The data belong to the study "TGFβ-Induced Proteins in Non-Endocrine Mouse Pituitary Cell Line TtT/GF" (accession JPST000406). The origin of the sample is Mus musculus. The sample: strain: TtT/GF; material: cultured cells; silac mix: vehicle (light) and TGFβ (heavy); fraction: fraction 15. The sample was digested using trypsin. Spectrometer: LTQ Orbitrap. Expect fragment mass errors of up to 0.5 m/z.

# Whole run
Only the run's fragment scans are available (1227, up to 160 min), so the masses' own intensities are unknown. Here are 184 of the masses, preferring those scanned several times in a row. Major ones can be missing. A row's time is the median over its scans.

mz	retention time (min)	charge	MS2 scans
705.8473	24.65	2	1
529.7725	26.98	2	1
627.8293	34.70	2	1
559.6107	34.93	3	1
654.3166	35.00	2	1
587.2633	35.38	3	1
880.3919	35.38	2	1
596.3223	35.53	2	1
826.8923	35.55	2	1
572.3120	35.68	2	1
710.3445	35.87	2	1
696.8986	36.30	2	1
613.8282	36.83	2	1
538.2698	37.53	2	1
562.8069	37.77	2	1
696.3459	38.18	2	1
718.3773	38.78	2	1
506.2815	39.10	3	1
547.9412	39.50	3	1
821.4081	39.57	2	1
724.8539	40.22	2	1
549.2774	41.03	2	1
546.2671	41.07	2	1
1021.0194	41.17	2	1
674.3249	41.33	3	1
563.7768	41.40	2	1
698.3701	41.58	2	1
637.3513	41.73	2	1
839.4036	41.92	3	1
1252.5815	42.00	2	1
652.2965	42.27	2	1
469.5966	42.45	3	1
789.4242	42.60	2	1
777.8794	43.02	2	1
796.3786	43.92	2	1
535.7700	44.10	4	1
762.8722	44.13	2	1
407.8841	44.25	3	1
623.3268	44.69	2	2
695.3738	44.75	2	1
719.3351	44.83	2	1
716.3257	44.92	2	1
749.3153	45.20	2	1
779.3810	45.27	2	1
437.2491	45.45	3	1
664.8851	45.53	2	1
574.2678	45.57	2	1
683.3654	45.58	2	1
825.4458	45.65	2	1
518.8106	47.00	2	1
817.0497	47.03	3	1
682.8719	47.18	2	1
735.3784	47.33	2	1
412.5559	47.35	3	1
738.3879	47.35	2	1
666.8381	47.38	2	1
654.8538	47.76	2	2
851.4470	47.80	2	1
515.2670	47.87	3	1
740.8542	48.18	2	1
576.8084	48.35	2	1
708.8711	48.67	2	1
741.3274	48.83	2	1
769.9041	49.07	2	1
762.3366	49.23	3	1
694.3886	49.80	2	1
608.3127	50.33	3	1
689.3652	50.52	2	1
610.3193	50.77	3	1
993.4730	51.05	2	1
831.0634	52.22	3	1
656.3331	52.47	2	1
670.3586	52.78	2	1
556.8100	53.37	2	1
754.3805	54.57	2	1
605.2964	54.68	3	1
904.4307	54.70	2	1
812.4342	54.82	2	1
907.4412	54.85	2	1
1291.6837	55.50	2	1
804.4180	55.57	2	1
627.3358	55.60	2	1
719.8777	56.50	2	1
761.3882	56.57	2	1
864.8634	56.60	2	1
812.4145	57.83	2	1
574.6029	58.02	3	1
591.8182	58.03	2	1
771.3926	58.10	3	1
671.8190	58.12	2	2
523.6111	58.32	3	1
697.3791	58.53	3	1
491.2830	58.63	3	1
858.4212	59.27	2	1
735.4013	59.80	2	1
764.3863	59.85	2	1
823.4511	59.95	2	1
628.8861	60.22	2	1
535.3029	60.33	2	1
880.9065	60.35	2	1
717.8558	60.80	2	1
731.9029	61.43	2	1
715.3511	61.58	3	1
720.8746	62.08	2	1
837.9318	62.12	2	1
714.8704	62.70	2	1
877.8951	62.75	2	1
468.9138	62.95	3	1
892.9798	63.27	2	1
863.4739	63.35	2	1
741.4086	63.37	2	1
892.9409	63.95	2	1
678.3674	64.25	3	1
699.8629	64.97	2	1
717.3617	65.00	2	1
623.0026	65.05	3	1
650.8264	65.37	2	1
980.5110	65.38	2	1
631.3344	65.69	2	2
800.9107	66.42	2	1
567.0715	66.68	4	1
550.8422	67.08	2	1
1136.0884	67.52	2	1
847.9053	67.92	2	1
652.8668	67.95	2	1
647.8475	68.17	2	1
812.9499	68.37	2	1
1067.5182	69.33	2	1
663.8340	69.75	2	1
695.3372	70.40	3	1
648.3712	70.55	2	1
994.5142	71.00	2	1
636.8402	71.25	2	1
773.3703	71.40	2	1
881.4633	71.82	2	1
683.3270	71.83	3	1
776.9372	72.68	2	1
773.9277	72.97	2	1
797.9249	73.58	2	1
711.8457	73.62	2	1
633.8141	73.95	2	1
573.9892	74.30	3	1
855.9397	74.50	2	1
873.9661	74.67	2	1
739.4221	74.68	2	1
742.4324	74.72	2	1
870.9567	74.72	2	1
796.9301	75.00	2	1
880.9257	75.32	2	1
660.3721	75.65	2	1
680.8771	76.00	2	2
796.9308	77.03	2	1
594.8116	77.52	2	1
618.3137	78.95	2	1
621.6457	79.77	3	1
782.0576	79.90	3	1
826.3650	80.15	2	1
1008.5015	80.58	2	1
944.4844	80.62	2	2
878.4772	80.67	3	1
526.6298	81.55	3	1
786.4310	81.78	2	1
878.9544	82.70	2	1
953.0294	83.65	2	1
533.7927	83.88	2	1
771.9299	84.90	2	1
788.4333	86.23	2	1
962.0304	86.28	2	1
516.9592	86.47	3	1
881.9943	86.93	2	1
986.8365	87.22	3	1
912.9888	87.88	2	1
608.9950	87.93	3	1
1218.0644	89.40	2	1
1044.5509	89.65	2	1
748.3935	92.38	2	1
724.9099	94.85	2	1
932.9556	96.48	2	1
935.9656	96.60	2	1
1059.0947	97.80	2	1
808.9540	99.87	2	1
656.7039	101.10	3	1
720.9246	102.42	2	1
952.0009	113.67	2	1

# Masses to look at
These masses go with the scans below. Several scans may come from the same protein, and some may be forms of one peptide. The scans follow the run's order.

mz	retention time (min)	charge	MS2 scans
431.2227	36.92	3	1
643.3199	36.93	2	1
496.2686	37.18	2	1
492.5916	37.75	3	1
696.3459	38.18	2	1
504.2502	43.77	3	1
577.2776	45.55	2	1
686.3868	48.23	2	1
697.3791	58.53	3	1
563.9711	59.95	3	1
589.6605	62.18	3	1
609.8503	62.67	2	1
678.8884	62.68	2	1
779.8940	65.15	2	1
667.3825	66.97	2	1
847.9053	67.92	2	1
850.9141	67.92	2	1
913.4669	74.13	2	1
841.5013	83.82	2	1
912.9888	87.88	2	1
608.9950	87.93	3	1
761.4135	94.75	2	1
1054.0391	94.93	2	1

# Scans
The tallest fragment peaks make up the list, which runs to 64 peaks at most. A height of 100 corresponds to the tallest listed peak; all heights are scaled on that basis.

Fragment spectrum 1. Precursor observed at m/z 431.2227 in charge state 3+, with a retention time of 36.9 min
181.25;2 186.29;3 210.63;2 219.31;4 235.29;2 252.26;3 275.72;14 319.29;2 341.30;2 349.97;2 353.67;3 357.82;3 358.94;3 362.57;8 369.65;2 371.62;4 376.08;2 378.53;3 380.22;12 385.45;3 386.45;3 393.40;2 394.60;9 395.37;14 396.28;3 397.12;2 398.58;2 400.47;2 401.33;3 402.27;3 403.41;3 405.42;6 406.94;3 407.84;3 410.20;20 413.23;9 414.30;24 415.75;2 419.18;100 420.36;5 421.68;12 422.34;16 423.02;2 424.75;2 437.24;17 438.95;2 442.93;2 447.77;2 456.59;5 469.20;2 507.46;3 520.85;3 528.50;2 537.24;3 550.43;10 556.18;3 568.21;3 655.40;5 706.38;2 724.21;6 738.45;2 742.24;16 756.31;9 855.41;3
Labelled peaks: 181.25 is y1 +R(+6), 252.26 is y2 +A, 380.22 is y3 +Q, 437.24 is y4 +G, 550.43 is y5 +L, 568.21 is b5, 655.40 is b6 +S, 742.24 is b7 +S, 371.62 is b7²⁺, 855.41 is b8 +L, 520.85 is b10²⁺ +GQ, 275.72 is y5²⁺ or b5-H2O²⁺, 419.18 is y4-H2O or b8-H2O²⁺
First choice: VAHMESSLGQAR(+6)
Probability correct: 99%
Alternatives: nothing close
Source protein: Nestin (Nes, Q6P5H2)

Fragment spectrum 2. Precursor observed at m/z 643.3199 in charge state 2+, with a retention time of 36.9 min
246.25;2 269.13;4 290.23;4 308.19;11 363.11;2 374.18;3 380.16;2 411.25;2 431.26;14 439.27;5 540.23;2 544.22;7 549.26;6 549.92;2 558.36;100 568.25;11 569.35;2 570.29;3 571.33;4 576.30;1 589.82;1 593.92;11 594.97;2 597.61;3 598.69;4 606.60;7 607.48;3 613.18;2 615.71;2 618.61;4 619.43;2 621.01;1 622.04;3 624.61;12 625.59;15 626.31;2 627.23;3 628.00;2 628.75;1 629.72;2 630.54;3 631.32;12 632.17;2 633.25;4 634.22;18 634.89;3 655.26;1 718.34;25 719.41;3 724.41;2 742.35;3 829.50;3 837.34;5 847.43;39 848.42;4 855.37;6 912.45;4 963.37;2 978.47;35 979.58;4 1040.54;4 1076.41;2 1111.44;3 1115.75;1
Against scan 1, the neutral mass is about 6.02 Da lighter. Shared peaks include scan 1's b5, b6, b7 and b8. Moved by the same mass: scan 1's y3 to 374.18, y4 to 431.26, y5 to 544.22.
Labelled peaks: 374.18 is y3 +QAR, 431.26 is y4 +G, 544.22 is y5 +L, 631.32 is y6 +S, 718.34 is y7 +S, 847.43 is y8 +E, 978.47 is y9 +M, 558.36 is y10²⁺ +H, 593.92 is y11²⁺ +A, 308.19 is b3 +VAH, 439.27 is b4 +M, 568.25 is b5 +E, 655.26 is b6 +S, 742.35 is b7 +S, 855.37 is b8 +L, 912.45 is b9 +G, 1040.54 is b10 +Q, 1111.44 is b11 +A, 829.50 is y8-H2O, 290.23 is b3-H2O, 837.34 is b8-H2O, 634.22 is parent-H2O²⁺, 569.35 is b5 M+1, 632.17 is y6 M+1, 719.41 is y7 M+1, 848.42 is y8 M+1, 979.58 is y9 M+1
First choice: VAHMESSLGQAR
Probability correct: 99%
Alternatives: nothing close
Source protein: Nestin (Nes, Q6P5H2)

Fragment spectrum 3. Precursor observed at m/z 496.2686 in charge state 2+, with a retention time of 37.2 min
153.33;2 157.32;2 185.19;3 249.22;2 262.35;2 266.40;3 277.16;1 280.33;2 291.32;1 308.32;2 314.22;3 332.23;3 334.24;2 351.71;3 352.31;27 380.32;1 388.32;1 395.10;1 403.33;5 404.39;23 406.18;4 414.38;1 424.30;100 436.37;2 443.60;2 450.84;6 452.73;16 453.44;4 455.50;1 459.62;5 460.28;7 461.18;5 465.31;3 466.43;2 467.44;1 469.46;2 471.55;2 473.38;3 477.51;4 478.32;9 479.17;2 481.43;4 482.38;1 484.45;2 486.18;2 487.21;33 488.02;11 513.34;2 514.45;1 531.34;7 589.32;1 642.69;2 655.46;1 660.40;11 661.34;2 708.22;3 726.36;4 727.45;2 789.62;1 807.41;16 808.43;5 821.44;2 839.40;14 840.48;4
Labelled peaks: 403.33 is y3 +HIK(+6), 531.34 is y4 +Q, 660.40 is y5 +E, 807.41 is y6 +F, 404.39 is y6²⁺, 452.73 is y7²⁺ +P, 185.19 is b2 +SP, 332.23 is b3 +F, 461.18 is b4 +E, 726.36 is b6 +QH, 839.40 is b7 +I, 513.34 is y4-H2O, 314.22 is b3-H2O, 487.21 is parent-H2O²⁺, 661.34 is y5 M+1, 727.45 is b6 M+1, 808.43 is y6 M+1, 840.48 is b7 M+1
First choice: SPFEQHIK(+6)
Probability correct: 99%
Alternatives: nothing close
Source protein: Protein FAM3C (Fam3c, Q91VU0)

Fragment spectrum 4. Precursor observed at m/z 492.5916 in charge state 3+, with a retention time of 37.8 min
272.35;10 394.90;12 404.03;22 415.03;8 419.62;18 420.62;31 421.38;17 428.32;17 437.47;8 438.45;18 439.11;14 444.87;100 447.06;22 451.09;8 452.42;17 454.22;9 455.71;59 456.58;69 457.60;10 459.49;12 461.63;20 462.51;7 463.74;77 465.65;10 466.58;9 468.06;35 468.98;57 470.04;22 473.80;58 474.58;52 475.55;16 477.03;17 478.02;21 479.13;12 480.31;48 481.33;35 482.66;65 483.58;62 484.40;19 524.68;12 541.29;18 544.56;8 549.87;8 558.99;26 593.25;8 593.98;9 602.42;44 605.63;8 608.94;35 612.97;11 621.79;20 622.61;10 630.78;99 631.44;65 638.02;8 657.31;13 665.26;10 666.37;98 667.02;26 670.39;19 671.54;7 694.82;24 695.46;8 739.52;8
Labelled peaks: 428.32 is y4, 541.29 is y5 +L, 670.39 is y6 +E, 558.99 is y10²⁺, 602.42 is y11²⁺ +S, 630.78 is y12²⁺ +G, 666.37 is y13²⁺ +A, 444.87 is y13³⁺, 694.82 is y14²⁺ +G, 463.74 is y14³⁺, 468.06 is b10²⁺, 524.68 is b11²⁺ +L, 608.94 is b13²⁺ +PA, 665.26 is b14²⁺ +I, 549.87 is y10-H2O²⁺, 671.54 is y6 M+1
First choice: SGAGSHATHELPAIK
Probability correct: 99%
Alternatives: nothing close
Source protein: Unconventional prefoldin RPB5 interactor (Uri1, Q3TLD5)

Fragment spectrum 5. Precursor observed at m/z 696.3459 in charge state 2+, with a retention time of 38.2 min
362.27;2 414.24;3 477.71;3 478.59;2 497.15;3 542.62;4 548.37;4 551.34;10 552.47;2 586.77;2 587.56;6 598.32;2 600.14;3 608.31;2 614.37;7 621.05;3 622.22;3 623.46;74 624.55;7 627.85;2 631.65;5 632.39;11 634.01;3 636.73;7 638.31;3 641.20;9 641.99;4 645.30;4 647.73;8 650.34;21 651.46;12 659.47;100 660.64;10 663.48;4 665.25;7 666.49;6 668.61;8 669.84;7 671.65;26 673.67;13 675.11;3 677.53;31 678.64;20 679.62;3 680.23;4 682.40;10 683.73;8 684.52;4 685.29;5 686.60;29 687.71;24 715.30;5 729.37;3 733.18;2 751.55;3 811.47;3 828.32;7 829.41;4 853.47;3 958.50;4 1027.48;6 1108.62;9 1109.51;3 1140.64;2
Labelled peaks: 641.20 is y5, 1027.48 is y8 +IC(cam)L, 1140.64 is y9 +I, 638.31 is b5, 751.55 is b6 +L, 1108.62 is b9 +QND, 623.46 is b10²⁺ +H, 1109.51 is b9 M+1
First choice: HNIIC(cam)LQNDHK
Probability correct: 90%
Alternatives: nothing close
Source protein: 26S proteasome non-ATPase regulatory subunit 9 (Psmd9, Q9CR00)

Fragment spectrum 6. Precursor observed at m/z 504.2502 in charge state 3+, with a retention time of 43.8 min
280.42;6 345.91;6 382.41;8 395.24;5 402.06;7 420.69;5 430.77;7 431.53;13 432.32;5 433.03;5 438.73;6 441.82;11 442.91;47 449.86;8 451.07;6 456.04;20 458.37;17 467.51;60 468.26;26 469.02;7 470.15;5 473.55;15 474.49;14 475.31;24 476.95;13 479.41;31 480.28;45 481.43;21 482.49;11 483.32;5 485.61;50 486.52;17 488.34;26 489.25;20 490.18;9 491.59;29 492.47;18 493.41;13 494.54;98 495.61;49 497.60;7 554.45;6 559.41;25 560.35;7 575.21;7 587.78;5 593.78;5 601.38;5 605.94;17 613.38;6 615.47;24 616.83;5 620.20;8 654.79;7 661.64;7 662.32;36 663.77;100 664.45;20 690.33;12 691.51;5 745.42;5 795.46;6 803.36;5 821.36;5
Labelled peaks: 431.53 is y3 +HLR(+6), 488.34 is y4 +G, 559.41 is y5 +A, 690.33 is y6 +M, 615.47 is y10²⁺, 663.77 is y11²⁺ +P, 442.91 is y11³⁺, 821.36 is b7, 476.95 is b8²⁺ +M, 560.35 is y5 M+1, 691.51 is y6 M+1
First choice: SPPHC(cam)ELMAGHLR(+6)
Probability correct: 99%
Alternatives: nothing close
Source protein: Calcium homeostasis endoplasmic reticulum protein (Cherp, Q8CGZ0)

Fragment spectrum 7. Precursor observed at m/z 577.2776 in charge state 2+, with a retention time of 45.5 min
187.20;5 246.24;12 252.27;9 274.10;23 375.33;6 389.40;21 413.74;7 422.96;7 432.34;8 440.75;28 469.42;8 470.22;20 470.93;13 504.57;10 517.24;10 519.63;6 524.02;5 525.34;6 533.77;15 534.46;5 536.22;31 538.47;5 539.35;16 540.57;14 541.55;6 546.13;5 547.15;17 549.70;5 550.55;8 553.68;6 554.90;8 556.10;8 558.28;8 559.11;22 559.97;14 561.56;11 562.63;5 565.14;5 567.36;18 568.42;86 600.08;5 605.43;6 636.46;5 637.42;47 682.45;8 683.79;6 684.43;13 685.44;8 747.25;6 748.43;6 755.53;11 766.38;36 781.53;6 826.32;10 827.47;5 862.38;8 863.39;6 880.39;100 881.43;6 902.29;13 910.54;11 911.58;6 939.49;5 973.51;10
Labelled peaks: 252.27 is y2 +AR(+6), 389.40 is y3 +H, 536.22 is y4 +F, 637.42 is y5 +T, 766.38 is y6 +E, 880.39 is y7 +N, 440.75 is y7²⁺, 533.77 is y8²⁺ +W, 274.10 is b2 +SW, 517.24 is b4 +NE, 902.29 is b7 +TFH, 973.51 is b8 +A, 862.38 is y7-H2O, 600.08 is b5-H2O, 747.25 is b6-H2O, 246.24 is a2, 568.42 is parent-H2O²⁺, 881.43 is y7 M+1
First choice: SWNETFHAR(+6)
Probability correct: 99%
Alternatives: nothing close
Source protein: ATP synthase peripheral stalk subunit d, mitochondrial (Atp5pd, Q9DCX2)

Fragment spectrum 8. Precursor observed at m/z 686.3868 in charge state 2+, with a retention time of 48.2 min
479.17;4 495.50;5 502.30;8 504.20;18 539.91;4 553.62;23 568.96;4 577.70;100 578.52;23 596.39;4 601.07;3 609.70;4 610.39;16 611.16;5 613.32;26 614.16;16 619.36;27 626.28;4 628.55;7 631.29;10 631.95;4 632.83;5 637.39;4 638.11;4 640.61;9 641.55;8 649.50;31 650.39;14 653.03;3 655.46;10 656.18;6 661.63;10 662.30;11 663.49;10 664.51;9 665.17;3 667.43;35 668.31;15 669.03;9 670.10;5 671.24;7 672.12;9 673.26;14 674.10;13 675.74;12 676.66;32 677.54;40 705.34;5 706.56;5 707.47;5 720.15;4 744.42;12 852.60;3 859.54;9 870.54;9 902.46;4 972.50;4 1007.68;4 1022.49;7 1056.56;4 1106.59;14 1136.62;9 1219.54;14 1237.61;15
Labelled peaks: 502.30 is y4, 631.29 is y5 +E, 744.42 is y6 +I, 859.54 is y7 +D, 1022.49 is y8 +Y, 1136.62 is y9 +N, 568.96 is y9²⁺, 1237.61 is y10 +T, 619.36 is y10²⁺, 870.54 is b7, 1106.59 is b9 +HV, 1219.54 is b10 +I, 613.32 is y5-H2O, 677.54 is parent-H2O²⁺
First choice: K(+6)TNYDIEHVIK(+6)
Probability correct: 99%
Alternatives: nothing close
Source protein: Annexin A6 (Anxa6, P14824)

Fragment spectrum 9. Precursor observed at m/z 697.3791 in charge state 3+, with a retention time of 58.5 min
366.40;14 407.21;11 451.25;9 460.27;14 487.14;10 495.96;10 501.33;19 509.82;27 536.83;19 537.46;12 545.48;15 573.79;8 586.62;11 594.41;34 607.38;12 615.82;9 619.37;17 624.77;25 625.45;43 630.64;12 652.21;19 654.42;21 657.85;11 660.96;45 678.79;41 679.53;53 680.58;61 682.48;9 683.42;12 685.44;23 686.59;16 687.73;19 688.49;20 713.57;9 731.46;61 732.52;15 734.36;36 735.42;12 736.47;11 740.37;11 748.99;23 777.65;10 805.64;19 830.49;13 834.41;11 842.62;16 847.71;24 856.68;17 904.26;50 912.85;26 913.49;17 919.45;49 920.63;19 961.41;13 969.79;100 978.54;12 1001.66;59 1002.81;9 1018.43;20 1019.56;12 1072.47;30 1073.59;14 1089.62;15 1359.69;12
Labelled peaks: 537.46 is y5, 594.41 is y6 +G, 731.46 is y7 +H, 366.40 is y7²⁺, 830.49 is y8 +V, 1001.66 is y10 +GN, 501.33 is y10²⁺, 586.62 is y12²⁺ +VA, 678.79 is y14²⁺ +AN, 842.62 is y17²⁺ +PDD, 407.21 is b3 +IMR(+6), 619.37 is b5 +PD, 734.36 is b6 +D, 919.45 is b8 +AN, 460.27 is b8²⁺, 1018.43 is b9 +V, 509.82 is b9²⁺, 1089.62 is b10 +A, 545.48 is b10²⁺, 573.79 is b11²⁺ +G, 1359.69 is b13 +NV, 680.58 is b13²⁺, 748.99 is b14²⁺ +H, 777.65 is b15²⁺ +G, 856.68 is b17²⁺ +GT, 912.85 is b18²⁺ +I, 969.79 is b19²⁺ +L, 732.52 is y7 M+1, 735.42 is b6 M+1, 920.63 is b8 M+1, 1002.81 is y10 M+1, 1019.56 is b9 M+1
First choice: IMR(+6)PDDANVAGNVHGGTILK(+6)
Probability correct: 99%
Alternatives: nothing close
Source protein: Cytosolic acyl coenzyme A thioester hydrolase (Acot7, Q91V12)

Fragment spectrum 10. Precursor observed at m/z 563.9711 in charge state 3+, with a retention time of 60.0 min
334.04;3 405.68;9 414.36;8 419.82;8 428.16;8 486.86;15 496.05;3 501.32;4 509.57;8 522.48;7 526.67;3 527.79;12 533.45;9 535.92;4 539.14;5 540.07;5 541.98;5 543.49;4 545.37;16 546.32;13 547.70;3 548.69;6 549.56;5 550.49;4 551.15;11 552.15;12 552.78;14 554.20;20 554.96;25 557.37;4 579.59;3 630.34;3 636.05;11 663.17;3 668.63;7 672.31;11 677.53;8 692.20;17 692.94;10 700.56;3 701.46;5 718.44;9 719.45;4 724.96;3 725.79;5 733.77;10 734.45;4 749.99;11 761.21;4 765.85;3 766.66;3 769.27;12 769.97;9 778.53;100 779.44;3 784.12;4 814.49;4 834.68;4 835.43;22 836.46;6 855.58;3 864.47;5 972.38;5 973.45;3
Labelled peaks: 557.37 is y5, 672.31 is y6 +D, 835.43 is y7 +Y, 972.38 is y8 +H, 486.86 is y8²⁺, 522.48 is y9²⁺ +A, 636.05 is y11²⁺ +LN, 692.20 is y12²⁺ +L, 749.99 is y13²⁺ +D, 778.53 is y14²⁺ +G, 533.45 is b5, 718.44 is b7 +NA, 855.58 is b8 +H, 428.16 is b8²⁺, 677.53 is b12²⁺, 733.77 is b13²⁺ +L, 769.27 is b14²⁺ or y14-H2O²⁺, 719.45 is b7 M+1, 836.46 is y7 M+1, 973.45 is y8 M+1
First choice: K(+6)GDLLNAHYDGYLAK(+6)
Probability correct: 99%
Alternatives: nothing close
Source protein: Peptidyl-prolyl cis-trans isomerase FKBP7 (Fkbp7, O54998)

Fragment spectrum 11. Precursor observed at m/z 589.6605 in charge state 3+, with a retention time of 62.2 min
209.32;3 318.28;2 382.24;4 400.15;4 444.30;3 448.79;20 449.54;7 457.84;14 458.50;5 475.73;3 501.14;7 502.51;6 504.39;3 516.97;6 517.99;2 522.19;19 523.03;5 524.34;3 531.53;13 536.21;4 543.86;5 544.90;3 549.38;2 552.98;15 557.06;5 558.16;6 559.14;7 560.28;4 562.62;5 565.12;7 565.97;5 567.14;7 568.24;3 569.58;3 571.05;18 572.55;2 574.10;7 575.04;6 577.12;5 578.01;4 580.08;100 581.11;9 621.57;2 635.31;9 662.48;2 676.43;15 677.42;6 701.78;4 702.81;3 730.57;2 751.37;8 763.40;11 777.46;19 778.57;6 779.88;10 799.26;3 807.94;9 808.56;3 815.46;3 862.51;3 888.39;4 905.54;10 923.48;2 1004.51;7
Labelled peaks: 662.48 is y5, 777.46 is y6 +D, 905.54 is y7 +Q, 1004.51 is y8 +V, 730.57 is y12²⁺, 779.88 is y13²⁺ +V, 815.46 is y14²⁺ +A, 522.19 is b5, 635.31 is b6 +L, 763.40 is b7 +Q, 382.24 is b7²⁺, 862.51 is b8 +V, 751.37 is b13²⁺, 807.94 is b14²⁺ +L, 523.03 is b5 M+1, 778.57 is y6 M+1
First choice: HAVTLLQVQDC(cam)HVLK(+6)
Probability correct: 99%
Alternatives: nothing close
Source protein: Large ribosomal subunit protein uL3m (Mrpl3, Q99N95)

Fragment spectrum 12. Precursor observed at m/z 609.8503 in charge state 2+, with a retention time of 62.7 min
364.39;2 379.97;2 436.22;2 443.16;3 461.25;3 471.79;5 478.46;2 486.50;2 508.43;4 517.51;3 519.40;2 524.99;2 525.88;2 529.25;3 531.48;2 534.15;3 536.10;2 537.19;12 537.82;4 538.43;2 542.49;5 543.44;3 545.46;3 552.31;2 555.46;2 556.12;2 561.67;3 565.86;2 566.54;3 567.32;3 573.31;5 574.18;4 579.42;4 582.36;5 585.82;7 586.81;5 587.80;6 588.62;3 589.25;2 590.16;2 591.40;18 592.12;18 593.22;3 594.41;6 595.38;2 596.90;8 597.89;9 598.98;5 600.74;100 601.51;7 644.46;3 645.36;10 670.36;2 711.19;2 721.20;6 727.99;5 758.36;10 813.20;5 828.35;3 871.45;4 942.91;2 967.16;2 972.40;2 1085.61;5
Labelled peaks: 508.43 is y4, 645.36 is y5 +H, 758.36 is y6 +L, 871.45 is y7 +I, 461.25 is b4, 711.19 is b6 +LH, 443.16 is b4-H2O, 600.74 is parent-H2O²⁺
First choice: EFAILHQNLK(+6)
Probability correct: 99%
Alternatives: nothing close
Source protein: Sorting nexin-27 (Snx27, Q3UHD6)

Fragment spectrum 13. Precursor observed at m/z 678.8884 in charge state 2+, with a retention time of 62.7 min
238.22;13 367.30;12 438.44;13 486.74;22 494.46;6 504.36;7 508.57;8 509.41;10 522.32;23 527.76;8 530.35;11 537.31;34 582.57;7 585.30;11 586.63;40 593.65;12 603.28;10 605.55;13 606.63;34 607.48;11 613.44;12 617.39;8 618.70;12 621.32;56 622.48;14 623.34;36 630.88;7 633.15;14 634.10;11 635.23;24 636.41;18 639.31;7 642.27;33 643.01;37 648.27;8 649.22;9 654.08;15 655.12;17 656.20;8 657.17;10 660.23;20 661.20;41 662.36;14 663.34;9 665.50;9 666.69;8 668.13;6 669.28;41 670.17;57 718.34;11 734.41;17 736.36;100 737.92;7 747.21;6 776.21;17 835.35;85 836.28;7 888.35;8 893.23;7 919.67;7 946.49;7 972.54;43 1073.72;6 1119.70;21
Labelled peaks: 238.22 is y2 +GR(+6), 509.41 is y5 +AAE, 623.34 is y6 +N, 736.36 is y7 +L, 835.35 is y8 +V, 972.54 is y9 +H, 1073.72 is y10 +T, 537.31 is y10²⁺, 522.32 is b5, 621.32 is b6 +V, 734.41 is b7 +L, 919.67 is b9 +NA, 1119.70 is b11 +AE, 718.34 is y7-H2O, 504.36 is b5-H2O, 603.28 is b6-H2O, 367.30 is b4-H2O or y3, 486.74 is y9²⁺ or b10-H2O²⁺, 670.17 is parent-H2O²⁺, 836.28 is y8 M+1
First choice: LGITHVLNAAEGR(+6)
Probability correct: 99%
Alternatives: nothing close
Source protein: Dual specificity protein phosphatase 3 (Dusp3, Q9D7X3)

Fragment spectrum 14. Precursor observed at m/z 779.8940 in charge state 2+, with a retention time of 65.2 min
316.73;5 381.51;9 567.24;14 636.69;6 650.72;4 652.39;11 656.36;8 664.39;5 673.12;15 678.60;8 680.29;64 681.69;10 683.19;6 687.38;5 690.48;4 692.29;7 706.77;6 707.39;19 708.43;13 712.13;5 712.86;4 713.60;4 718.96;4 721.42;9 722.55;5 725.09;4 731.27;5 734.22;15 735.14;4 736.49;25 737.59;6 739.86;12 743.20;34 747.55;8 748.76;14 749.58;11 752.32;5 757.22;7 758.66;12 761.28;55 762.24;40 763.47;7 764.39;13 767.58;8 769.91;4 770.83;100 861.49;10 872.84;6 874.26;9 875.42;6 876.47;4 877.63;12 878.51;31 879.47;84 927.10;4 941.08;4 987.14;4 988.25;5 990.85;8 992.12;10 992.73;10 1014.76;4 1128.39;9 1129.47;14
Labelled peaks: 879.47 is y8, 992.73 is y9 +I, 1129.47 is y10 +H, 687.38 is y12²⁺ +ML, 567.24 is b5, 680.29 is b6 +I, 878.51 is b8 +PT, 664.39 is y6-NH3, 764.39 is y7-H2O, 652.39 is a6, 861.49 is b8-NH3 or y8-H2O, 770.83 is parent-H2O²⁺
First choice: GQMLHIPTMENGPK(+6)
Probability correct: 65%
Alternatives: another sequence or form, probability 35%
Source protein: Branched-chain-amino-acid aminotransferase, cytosolic (Bcat1, P24288), if the peptide is right

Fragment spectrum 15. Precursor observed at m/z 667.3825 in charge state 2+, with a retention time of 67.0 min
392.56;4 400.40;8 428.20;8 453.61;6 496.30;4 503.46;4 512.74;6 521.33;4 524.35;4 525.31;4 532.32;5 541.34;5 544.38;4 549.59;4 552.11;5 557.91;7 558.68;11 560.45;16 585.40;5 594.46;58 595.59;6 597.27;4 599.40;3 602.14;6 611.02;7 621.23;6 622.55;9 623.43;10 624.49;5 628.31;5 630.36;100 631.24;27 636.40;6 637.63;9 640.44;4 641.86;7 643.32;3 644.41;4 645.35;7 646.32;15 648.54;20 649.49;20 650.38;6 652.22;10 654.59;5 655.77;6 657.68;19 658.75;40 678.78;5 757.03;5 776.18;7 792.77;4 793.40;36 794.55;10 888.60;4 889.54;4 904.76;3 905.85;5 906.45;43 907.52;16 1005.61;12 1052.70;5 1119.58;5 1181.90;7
Labelled peaks: 532.32 is y4, 646.32 is y5 +N, 793.40 is y6 +F, 906.45 is y7 +L, 1005.61 is y8 +V, 1119.58 is y9 +N, 560.45 is y9²⁺, 428.20 is b4, 541.34 is b5 +L, 1052.70 is b9, 628.31 is y5-H2O, 889.54 is y7-NH3, 524.35 is b5-NH3, 658.75 is parent-H2O²⁺, 794.55 is y6 M+1, 907.52 is y7 M+1
First choice: LTNVLFNHLEK(+6)
Probability correct: 99%
Alternatives: nothing close
Source protein: RNA polymerase II-associated protein 3 (Rpap3, Q9D706)

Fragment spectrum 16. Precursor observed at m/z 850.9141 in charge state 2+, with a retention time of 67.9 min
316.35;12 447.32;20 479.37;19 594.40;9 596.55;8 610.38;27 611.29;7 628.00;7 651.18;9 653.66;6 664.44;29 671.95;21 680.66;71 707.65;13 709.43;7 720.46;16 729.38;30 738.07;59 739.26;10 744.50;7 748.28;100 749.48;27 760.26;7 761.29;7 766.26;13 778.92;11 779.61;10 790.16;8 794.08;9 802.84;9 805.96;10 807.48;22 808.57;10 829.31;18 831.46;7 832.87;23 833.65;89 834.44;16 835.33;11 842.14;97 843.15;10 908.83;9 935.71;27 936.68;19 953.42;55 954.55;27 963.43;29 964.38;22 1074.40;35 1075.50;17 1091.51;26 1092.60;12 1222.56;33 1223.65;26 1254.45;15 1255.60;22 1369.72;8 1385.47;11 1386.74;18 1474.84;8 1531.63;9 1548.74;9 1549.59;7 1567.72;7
Labelled peaks: 316.35 is y2 +YK(+6), 447.32 is y3 +M, 594.40 is y4 +F, 651.18 is y5 +G, 748.28 is y6 +P, 963.43 is y8 +NT, 1091.51 is y9 +Q, 1222.56 is y10 +M, 680.66 is y11²⁺ +H, 1474.84 is y12 +D, 479.37 is b4, 610.38 is b5 +M, 953.42 is b8 +QNT, 1254.45 is b11 +PGF, 628.00 is b11²⁺, 1385.47 is b12 +M, 1548.74 is b13 +Y, 831.46 is y7-H2O, 1074.40 is y9-NH3, 720.46 is b6-H2O, 1531.63 is b13-NH3, 738.07 is y12²⁺ or b6, 842.14 is parent-H2O²⁺, 611.29 is b5 M+1, 954.55 is b8 M+1, 964.38 is y8 M+1, 1075.50 is y9-NH3 M+1, 1092.60 is y9 M+1, 1223.65 is y10 M+1, 1549.59 is b13 M+1
First choice: LLDHMQNTPGFMYK(+6)
Probability correct: 99%
Alternatives: nothing close
Source protein: ATP-dependent RNA helicase DDX18 (Ddx18, Q8K363)

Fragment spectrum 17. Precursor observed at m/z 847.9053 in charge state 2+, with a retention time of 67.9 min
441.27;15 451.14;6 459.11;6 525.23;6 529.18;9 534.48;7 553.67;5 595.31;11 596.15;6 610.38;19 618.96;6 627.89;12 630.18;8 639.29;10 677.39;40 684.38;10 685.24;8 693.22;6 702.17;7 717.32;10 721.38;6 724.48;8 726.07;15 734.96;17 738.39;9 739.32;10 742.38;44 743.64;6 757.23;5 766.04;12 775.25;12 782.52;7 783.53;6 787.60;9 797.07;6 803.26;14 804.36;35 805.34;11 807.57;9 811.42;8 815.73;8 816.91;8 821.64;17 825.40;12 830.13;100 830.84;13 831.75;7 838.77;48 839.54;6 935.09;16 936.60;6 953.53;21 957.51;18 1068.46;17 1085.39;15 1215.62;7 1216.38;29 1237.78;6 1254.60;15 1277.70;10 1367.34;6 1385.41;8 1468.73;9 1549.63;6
Relative to scan 16, the neutral mass is about 6.02 Da lighter. The peaks in common include that scan's b5, b8, b11 and b11²⁺. Moved by the same mass, divided by the ion's charge: that scan's y3 to 441.27, y6 to 742.38, y8 to 957.51, y11²⁺ to 677.39, y12 to 1468.73.
Labelled peaks: 441.27 is y3 +MYK, 742.38 is y6 +PGF, 957.51 is y8 +NT, 677.39 is y11²⁺ +HMQ, 1468.73 is y12 +D, 734.96 is y12²⁺, 610.38 is b5, 738.39 is b6 +Q, 953.53 is b8 +NT, 1254.60 is b11 +PGF, 627.89 is b11²⁺, 724.48 is y6-H2O, 825.40 is y7-H2O, 1068.46 is y9-NH3, 534.48 is y9-H2O²⁺, 782.52 is y13-H2O²⁺, 721.38 is b6-NH3, 936.60 is b8-NH3, 838.77 is parent-H2O²⁺
First choice: LLDHMQNTPGFMYK
Probability correct: 99%
Alternatives: nothing close
Source protein: ATP-dependent RNA helicase DDX18 (Ddx18, Q8K363)

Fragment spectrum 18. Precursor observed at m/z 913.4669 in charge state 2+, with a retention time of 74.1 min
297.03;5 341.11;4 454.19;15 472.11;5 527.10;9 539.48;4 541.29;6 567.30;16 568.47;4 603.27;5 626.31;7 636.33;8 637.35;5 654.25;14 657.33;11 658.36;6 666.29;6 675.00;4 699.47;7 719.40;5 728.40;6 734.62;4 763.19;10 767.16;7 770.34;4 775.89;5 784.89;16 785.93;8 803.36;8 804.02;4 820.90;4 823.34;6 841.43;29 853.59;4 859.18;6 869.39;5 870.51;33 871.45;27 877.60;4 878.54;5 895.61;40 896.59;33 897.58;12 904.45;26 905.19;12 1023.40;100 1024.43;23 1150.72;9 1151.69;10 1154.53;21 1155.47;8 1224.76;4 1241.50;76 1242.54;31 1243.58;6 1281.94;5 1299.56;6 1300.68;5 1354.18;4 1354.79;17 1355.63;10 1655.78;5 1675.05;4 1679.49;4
Labelled peaks: 527.10 is y4, 626.31 is y5 +V, 763.19 is y6 +H, 1023.40 is y8 +PY, 1154.53 is y9 +M, 1241.50 is y10 +S, 1354.79 is y11 +I, 784.89 is y13²⁺ +TL, 472.11 is b4, 803.36 is b7 +ISM, 1299.56 is b11, 341.11 is b3-H2O, 454.19 is b4-H2O, 567.30 is b5-H2O, 654.25 is b6-H2O, 1655.78 is b14-H2O, 904.45 is parent-H2O²⁺, 905.19 is parent-NH3²⁺, 568.47 is b5-H2O M+1, 1024.43 is y8 M+1, 1155.47 is y9 M+1, 1242.54 is y10 M+1, 1300.68 is b11 M+1, 1355.63 is y11 M+1
First choice: EQTLISMPYHVC(cam)TLK(+6)
Probability correct: 99%
Alternatives: nothing close
Source protein: Translocation protein SEC63 homolog (Sec63, Q8VHE0)

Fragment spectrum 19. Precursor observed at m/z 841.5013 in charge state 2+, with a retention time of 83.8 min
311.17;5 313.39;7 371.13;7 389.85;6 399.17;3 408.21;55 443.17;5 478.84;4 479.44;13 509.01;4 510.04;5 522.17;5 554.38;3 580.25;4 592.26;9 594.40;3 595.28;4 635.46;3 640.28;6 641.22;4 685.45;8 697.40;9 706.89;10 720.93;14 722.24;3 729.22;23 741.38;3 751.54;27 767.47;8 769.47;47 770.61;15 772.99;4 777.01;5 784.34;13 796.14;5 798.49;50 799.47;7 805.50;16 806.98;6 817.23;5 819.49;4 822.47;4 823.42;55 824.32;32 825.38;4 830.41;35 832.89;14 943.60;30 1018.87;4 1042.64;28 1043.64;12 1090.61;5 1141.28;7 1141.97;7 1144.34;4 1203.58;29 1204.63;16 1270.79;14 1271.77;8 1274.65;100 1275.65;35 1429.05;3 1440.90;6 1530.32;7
Labelled peaks: 311.17 is y3 +GTK(+6), 408.21 is y4 +P, 479.44 is y5 +A, 592.26 is y6 +L, 729.22 is y7 +H, 830.41 is y8 +T, 943.60 is y9 +I, 1042.64 is y10 +V, 1270.79 is y12 +EV, 685.45 is y13²⁺ +V, 1440.90 is y14 +A, 720.93 is y14²⁺, 640.28 is b6, 1090.61 is b10, 1203.58 is b11 +L, 1274.65 is b12 +A, 722.24 is b7-NH3, 1043.64 is y10 M+1, 1204.63 is b11 M+1, 1271.77 is y12 M+1, 1275.65 is b12 M+1
First choice: LQAVEVVITHLAPGTK(+6)
Probability correct: 99%
Alternatives: nothing close
Source protein: Calcium-regulated heat stable protein 1 (Carhsp1, Q9CR86)

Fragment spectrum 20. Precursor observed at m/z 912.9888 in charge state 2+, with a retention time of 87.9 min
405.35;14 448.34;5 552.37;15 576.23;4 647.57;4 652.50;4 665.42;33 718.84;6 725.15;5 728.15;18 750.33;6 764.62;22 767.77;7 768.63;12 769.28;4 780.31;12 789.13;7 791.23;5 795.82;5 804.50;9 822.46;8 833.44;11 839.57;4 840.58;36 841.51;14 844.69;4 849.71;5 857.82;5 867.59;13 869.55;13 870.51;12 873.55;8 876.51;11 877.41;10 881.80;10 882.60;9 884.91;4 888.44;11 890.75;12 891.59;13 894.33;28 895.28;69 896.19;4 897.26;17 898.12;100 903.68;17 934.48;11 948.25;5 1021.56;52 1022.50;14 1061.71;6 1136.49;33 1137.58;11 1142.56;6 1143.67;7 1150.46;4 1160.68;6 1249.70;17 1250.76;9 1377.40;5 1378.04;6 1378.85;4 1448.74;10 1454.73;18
Labelled peaks: 405.35 is y3 +SHR(+6), 552.37 is y4 +F, 665.42 is y5 +L, 764.62 is y6 +V, 934.48 is y8 +GL, 1021.56 is y9 +S, 1136.49 is y10 +D, 1249.70 is y11 +L, 1448.74 is y13 +AQ, 725.15 is y13²⁺, 789.13 is y14²⁺ +Q, 839.57 is y15²⁺ +T, 448.34 is b4, 576.23 is b5 +Q, 804.50 is b7 +LD, 891.59 is b8 +S, 1061.71 is b10 +GL, 1160.68 is b11 +V, 647.57 is y5-H2O, 873.55 is b8-H2O, 1142.56 is b11-H2O, 1143.67 is b11-NH3, 1022.50 is y9 M+1, 1137.58 is y10 M+1, 1250.76 is y11 M+1
First choice: FTQAQLDSGLVLFSHR(+6)
Probability correct: 99%
Alternatives: nothing close
Source protein: Chondroitin sulfate proteoglycan 4 (Cspg4, Q8VHY0)

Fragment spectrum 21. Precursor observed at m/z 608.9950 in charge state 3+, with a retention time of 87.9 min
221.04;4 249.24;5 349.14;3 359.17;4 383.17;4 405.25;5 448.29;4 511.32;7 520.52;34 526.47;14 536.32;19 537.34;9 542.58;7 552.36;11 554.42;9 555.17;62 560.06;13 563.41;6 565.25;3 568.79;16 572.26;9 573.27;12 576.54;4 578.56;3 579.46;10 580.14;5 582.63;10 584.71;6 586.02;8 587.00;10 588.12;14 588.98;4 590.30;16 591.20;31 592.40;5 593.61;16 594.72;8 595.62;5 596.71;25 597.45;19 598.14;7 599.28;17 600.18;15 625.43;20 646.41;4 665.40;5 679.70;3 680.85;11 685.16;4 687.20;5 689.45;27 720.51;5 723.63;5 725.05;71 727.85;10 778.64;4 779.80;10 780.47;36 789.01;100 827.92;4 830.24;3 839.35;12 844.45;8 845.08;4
Same neutral mass as scan 20, at another charge and at about the same time. The peaks in common include scan 20's b4, y3, y4, y5, y13²⁺, y14²⁺ and y15²⁺.
Labelled peaks: 405.25 is y3 +SHR(+6), 552.36 is y4 +F, 665.40 is y5 +L, 511.32 is y9²⁺, 568.79 is y10²⁺ +D, 625.43 is y11²⁺ +L, 725.05 is y13²⁺ +AQ, 789.01 is y14²⁺ +Q, 526.47 is y14³⁺, 839.35 is y15²⁺ +T, 249.24 is b2 +FT, 448.29 is b4 +QA, 359.17 is b3-H2O, 221.04 is a2, 349.14 is a3, 689.45 is b6 or y12²⁺
First choice: FTQAQLDSGLVLFSHR(+6)
Probability correct: 99%
Alternatives: nothing close
Source protein: Chondroitin sulfate proteoglycan 4 (Cspg4, Q8VHY0)

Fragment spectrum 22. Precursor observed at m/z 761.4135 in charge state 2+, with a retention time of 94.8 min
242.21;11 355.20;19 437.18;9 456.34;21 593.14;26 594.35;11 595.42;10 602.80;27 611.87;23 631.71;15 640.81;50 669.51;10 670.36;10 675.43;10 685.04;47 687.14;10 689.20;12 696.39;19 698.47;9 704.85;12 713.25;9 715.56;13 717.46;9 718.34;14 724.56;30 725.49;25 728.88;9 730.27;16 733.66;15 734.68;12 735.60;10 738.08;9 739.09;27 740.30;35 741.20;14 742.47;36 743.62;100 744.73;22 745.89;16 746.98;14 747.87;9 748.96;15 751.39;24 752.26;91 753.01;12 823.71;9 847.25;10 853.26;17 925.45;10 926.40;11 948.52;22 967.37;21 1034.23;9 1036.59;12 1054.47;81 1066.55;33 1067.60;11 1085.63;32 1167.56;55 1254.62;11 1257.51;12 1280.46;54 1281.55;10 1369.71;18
Labelled peaks: 593.14 is y5, 740.30 is y6 +F, 853.26 is y7 +L, 967.37 is y8 +N, 1054.47 is y9 +S, 1167.56 is y10 +L, 1280.46 is y11 +L, 640.81 is y11²⁺, 704.85 is y12²⁺ +Q, 242.21 is b2 +LQ, 355.20 is b3 +L, 1066.55 is b9, 1254.62 is b11 +GM, 1369.71 is b12 +D, 752.26 is parent-H2O²⁺, 741.20 is y6 M+1, 1067.60 is b9 M+1, 1281.55 is y11 M+1
First choice: LQLLSNLFHGMDK(+6)
Probability correct: 99%
Alternatives: nothing close
Source protein: Eukaryotic translation initiation factor 3 subunit M (Eif3m, Q99JX4)

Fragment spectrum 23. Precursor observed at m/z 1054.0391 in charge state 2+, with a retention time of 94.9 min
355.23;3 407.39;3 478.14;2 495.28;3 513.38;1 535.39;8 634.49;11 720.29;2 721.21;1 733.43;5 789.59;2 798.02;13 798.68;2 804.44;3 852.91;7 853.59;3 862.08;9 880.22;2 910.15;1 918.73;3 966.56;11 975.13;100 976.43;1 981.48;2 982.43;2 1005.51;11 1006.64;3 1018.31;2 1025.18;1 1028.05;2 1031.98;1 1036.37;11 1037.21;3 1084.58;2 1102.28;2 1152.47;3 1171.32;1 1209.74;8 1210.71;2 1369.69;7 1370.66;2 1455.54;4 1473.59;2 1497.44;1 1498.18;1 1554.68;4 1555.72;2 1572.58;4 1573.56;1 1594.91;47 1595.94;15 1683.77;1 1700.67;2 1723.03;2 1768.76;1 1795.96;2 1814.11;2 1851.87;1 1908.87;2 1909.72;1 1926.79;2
Labelled peaks: 407.39 is y3 +ILR(+6), 535.39 is y4 +Q, 634.49 is y5 +V, 733.43 is y6 +V, 804.44 is y7 +A, 918.73 is y8 +N, 1005.51 is y9 +S, 1152.47 is y10 +F, 1209.74 is y11 +G, 1369.69 is y12 +C(cam), 1594.91 is y14 +PQ, 798.02 is y14²⁺, 1723.03 is y15 +Q, 862.08 is y15²⁺, 975.13 is y17²⁺ +PE, 1473.59 is b14, 1572.58 is b15 +V, 1700.67 is b16 +Q, 852.91 is y15-H2O²⁺, 495.28 is b5-H2O, 880.22 is b8-H2O, 1455.54 is b14-H2O, 1554.68 is b15-H2O, 1908.87 is b18-H2O, 1006.64 is y9 M+1, 1210.71 is y11 M+1, 1370.66 is y12 M+1, 1573.56 is b15 M+1, 1595.94 is y14 M+1, 1909.72 is b18-H2O M+1
First choice: GTPEQPQC(cam)GFSNAVVQILR(+6)
Probability correct: 99%
Alternatives: nothing close
Source protein: Glutaredoxin-related protein 5, mitochondrial (Glrx5, Q80Y14)

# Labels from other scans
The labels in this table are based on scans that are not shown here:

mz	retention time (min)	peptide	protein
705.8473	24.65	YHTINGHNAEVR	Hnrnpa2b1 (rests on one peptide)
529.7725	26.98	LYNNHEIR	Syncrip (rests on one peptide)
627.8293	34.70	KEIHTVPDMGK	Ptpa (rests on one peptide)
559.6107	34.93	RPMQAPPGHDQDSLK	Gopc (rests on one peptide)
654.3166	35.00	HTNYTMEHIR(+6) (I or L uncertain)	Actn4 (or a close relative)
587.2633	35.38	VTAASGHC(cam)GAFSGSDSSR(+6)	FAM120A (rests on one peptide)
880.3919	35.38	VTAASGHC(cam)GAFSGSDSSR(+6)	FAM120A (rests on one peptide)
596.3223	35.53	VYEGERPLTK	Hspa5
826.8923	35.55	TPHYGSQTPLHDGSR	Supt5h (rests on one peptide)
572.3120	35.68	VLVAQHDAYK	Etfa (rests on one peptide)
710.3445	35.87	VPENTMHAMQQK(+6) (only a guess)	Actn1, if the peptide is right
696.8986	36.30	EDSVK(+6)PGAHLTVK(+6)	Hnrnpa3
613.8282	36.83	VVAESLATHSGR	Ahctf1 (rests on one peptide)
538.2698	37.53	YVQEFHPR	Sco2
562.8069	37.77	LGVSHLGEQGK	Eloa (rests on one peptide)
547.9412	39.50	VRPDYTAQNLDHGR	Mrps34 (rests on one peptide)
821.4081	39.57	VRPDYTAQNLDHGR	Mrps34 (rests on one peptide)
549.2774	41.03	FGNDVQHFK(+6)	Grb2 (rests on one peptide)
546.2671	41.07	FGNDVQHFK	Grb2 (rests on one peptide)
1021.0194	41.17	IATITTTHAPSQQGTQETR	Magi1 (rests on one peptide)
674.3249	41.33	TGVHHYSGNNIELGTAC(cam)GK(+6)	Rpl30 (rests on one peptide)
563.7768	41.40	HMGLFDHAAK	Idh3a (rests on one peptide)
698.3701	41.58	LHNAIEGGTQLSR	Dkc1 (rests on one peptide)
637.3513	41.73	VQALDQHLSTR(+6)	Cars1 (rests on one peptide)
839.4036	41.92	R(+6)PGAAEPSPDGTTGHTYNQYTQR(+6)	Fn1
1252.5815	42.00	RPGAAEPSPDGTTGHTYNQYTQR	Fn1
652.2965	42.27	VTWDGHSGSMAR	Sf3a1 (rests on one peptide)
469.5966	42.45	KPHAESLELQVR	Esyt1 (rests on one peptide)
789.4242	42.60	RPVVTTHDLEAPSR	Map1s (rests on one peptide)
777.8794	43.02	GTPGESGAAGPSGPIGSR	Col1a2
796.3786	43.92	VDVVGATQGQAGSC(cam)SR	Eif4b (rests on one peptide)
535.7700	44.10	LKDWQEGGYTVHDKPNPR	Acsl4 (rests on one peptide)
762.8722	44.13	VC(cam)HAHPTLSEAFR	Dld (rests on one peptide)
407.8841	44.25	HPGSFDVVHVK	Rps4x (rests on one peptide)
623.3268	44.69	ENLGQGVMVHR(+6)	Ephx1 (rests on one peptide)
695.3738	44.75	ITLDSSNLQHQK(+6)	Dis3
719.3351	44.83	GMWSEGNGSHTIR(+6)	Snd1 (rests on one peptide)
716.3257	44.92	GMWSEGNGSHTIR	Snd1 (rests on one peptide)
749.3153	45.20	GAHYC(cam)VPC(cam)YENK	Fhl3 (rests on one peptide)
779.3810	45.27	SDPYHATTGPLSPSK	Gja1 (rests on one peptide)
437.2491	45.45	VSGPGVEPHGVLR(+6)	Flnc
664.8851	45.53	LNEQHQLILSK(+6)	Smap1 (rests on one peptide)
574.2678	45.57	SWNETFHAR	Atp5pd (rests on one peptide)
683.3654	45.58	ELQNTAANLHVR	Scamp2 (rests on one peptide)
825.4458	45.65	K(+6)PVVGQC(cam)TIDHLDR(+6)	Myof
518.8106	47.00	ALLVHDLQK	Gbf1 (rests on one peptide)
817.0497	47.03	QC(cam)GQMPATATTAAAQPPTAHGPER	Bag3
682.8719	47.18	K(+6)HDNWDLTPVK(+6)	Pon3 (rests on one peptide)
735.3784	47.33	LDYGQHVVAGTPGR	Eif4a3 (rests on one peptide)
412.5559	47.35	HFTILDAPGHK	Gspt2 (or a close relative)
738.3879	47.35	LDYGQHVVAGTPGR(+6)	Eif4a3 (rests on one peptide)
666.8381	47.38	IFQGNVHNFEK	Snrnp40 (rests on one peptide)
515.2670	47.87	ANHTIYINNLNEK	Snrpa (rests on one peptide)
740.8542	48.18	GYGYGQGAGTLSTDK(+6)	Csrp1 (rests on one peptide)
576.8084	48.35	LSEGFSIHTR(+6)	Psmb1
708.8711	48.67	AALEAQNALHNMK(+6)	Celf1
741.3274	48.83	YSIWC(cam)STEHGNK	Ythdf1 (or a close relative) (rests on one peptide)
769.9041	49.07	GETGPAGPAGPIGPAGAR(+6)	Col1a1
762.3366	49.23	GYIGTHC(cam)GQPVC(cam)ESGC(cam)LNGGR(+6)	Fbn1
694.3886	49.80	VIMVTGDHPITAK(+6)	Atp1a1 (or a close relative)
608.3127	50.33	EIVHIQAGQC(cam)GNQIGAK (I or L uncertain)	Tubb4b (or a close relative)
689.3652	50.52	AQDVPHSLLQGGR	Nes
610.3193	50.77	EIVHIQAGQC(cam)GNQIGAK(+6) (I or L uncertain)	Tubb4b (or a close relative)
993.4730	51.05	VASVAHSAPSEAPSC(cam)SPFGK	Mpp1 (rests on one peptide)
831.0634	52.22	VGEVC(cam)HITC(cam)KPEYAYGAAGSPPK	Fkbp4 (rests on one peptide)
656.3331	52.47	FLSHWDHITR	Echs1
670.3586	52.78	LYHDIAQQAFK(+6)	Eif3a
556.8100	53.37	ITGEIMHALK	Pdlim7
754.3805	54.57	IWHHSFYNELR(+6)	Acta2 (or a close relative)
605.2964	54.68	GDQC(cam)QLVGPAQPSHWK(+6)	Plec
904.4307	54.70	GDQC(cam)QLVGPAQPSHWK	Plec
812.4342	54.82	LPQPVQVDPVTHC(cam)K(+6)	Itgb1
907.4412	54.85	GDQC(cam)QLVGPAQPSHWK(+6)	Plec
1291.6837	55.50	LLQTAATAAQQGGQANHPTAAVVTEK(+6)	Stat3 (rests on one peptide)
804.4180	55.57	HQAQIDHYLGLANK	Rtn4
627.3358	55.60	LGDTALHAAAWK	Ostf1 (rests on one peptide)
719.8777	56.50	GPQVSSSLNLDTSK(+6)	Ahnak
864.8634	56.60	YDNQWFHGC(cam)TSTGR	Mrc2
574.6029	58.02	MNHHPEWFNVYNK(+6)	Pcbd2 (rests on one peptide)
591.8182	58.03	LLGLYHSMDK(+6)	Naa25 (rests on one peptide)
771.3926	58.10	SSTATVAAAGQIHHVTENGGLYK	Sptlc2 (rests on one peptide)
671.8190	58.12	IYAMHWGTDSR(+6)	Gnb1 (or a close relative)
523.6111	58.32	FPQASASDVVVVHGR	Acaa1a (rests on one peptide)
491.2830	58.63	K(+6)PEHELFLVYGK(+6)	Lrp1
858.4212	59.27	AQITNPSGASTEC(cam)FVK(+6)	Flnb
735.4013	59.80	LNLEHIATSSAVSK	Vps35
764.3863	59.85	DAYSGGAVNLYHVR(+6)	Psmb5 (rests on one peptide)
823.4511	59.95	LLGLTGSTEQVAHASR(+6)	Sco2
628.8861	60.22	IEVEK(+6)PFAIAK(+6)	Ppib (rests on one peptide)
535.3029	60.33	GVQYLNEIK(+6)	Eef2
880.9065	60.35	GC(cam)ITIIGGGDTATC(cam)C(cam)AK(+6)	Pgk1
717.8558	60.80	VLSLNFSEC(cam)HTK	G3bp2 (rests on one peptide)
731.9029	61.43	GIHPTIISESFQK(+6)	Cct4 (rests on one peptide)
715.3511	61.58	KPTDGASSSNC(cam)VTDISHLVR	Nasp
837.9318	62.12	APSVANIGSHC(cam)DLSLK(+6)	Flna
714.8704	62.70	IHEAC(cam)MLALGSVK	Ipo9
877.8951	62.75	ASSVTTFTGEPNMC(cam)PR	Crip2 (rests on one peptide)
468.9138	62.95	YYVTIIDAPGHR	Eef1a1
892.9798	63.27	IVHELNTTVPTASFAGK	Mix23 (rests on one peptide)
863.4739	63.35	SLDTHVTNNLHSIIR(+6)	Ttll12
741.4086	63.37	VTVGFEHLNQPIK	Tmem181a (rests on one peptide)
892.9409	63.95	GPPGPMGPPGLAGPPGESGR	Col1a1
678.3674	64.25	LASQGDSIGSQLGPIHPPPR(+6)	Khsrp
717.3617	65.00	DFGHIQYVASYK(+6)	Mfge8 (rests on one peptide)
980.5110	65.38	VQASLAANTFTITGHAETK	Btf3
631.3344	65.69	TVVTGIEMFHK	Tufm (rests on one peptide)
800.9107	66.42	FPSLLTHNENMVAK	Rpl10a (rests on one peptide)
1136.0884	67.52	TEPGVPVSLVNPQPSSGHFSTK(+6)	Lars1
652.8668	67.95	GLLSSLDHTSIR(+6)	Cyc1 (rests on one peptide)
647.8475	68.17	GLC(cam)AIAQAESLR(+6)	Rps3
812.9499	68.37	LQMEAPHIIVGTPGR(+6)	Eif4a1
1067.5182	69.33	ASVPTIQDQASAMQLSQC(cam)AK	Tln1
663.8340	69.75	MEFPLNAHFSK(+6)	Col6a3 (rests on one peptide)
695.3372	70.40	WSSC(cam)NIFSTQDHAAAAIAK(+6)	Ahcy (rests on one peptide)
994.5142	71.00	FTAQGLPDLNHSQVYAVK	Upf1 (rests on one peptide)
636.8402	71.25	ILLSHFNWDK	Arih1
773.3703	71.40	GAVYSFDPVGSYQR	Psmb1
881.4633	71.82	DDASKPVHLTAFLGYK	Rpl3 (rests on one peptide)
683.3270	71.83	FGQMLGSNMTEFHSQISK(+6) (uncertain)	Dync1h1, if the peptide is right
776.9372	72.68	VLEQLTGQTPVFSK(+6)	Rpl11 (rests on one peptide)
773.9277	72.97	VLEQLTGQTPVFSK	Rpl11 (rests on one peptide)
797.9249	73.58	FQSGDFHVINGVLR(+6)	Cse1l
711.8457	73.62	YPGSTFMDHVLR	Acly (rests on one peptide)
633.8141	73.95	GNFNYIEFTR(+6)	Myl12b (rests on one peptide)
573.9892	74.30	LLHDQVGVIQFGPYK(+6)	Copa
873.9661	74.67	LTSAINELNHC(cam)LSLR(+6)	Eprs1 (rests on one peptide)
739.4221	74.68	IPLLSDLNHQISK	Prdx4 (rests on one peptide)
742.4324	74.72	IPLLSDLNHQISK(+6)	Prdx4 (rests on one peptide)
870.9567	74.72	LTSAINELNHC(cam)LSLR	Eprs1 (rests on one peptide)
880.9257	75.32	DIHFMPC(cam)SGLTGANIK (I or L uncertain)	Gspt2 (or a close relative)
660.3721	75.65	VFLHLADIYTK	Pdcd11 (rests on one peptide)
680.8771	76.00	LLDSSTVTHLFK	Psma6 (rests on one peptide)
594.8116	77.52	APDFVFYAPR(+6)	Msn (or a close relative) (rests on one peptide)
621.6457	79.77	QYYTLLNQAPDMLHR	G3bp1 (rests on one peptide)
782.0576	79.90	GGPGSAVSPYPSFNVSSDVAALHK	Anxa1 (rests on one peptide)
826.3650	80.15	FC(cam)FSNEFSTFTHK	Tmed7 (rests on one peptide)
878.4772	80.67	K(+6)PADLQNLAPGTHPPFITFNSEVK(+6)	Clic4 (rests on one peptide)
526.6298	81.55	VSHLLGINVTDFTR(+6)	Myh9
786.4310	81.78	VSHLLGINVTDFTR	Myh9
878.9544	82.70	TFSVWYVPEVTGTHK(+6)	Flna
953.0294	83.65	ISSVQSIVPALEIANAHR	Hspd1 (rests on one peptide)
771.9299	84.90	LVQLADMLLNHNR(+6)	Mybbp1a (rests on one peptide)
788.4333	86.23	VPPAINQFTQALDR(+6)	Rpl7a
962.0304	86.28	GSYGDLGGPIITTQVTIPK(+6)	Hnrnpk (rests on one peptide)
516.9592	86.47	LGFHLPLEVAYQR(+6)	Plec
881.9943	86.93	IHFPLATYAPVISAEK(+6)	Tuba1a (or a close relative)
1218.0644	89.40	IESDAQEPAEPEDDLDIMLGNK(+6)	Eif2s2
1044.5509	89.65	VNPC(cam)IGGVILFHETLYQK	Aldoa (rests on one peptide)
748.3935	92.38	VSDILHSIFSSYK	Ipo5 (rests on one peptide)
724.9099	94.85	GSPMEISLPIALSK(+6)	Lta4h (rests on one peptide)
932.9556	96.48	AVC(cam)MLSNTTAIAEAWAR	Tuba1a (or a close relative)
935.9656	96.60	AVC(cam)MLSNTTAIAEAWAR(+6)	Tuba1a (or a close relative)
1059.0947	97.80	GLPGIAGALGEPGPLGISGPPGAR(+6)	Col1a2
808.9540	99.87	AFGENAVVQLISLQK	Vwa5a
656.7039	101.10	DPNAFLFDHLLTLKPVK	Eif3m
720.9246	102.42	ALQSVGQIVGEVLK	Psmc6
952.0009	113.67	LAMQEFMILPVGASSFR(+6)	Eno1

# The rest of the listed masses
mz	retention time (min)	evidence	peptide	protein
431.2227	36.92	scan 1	VAHMESSLGQAR(+6)	Nes
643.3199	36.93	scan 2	VAHMESSLGQAR	Nes
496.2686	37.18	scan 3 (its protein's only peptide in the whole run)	SPFEQHIK(+6)	Fam3c (rests on one peptide)
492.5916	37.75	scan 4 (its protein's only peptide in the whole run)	SGAGSHATHELPAIK	Uri1 (rests on one peptide)
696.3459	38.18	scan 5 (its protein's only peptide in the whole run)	HNIIC(cam)LQNDHK	Psmd9 (rests on one peptide)
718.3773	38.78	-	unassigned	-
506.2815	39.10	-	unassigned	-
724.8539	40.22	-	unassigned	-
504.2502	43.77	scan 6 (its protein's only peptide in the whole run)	SPPHC(cam)ELMAGHLR(+6)	Cherp (rests on one peptide)
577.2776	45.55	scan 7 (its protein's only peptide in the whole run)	SWNETFHAR(+6)	Atp5pd (rests on one peptide)
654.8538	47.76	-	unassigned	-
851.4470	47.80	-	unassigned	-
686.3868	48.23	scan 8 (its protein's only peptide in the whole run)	K(+6)TNYDIEHVIK(+6)	Anxa6 (rests on one peptide)
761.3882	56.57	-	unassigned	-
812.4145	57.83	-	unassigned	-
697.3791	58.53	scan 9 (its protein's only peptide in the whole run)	IMR(+6)PDDANVAGNVHGGTILK(+6)	Acot7 (rests on one peptide)
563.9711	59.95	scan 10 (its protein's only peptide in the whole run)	K(+6)GDLLNAHYDGYLAK(+6)	Fkbp7 (rests on one peptide)
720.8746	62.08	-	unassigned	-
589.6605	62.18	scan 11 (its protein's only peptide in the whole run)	HAVTLLQVQDC(cam)HVLK(+6)	Mrpl3 (rests on one peptide)
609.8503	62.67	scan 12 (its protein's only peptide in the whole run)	EFAILHQNLK(+6)	Snx27 (rests on one peptide)
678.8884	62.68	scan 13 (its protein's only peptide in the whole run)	LGITHVLNAAEGR(+6)	Dusp3 (rests on one peptide)
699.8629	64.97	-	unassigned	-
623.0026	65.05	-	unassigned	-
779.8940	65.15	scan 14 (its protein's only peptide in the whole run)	GQMLHIPTMENGPK(+6) (uncertain)	Bcat1, if the peptide is right (rests on one peptide)
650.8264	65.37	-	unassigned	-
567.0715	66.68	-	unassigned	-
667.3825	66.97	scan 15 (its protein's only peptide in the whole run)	LTNVLFNHLEK(+6)	Rpap3 (rests on one peptide)
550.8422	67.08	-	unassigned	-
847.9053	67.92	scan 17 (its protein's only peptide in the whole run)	LLDHMQNTPGFMYK	Ddx18 (rests on one peptide)
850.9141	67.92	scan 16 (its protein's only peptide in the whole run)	LLDHMQNTPGFMYK(+6)	Ddx18 (rests on one peptide)
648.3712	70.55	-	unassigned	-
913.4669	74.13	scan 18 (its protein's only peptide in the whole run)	EQTLISMPYHVC(cam)TLK(+6)	Sec63 (rests on one peptide)
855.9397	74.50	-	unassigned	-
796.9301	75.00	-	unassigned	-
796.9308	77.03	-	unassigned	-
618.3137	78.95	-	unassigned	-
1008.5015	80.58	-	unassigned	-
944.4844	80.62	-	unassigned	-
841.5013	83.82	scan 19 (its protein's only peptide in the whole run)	LQAVEVVITHLAPGTK(+6)	Carhsp1 (rests on one peptide)
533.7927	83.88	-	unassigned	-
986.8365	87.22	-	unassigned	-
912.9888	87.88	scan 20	FTQAQLDSGLVLFSHR(+6)	Cspg4
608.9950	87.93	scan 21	FTQAQLDSGLVLFSHR(+6)	Cspg4
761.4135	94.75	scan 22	LQLLSNLFHGMDK(+6)	Eif3m
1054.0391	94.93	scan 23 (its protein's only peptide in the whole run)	GTPEQPQC(cam)GFSNAVVQILR(+6)	Glrx5 (rests on one peptide)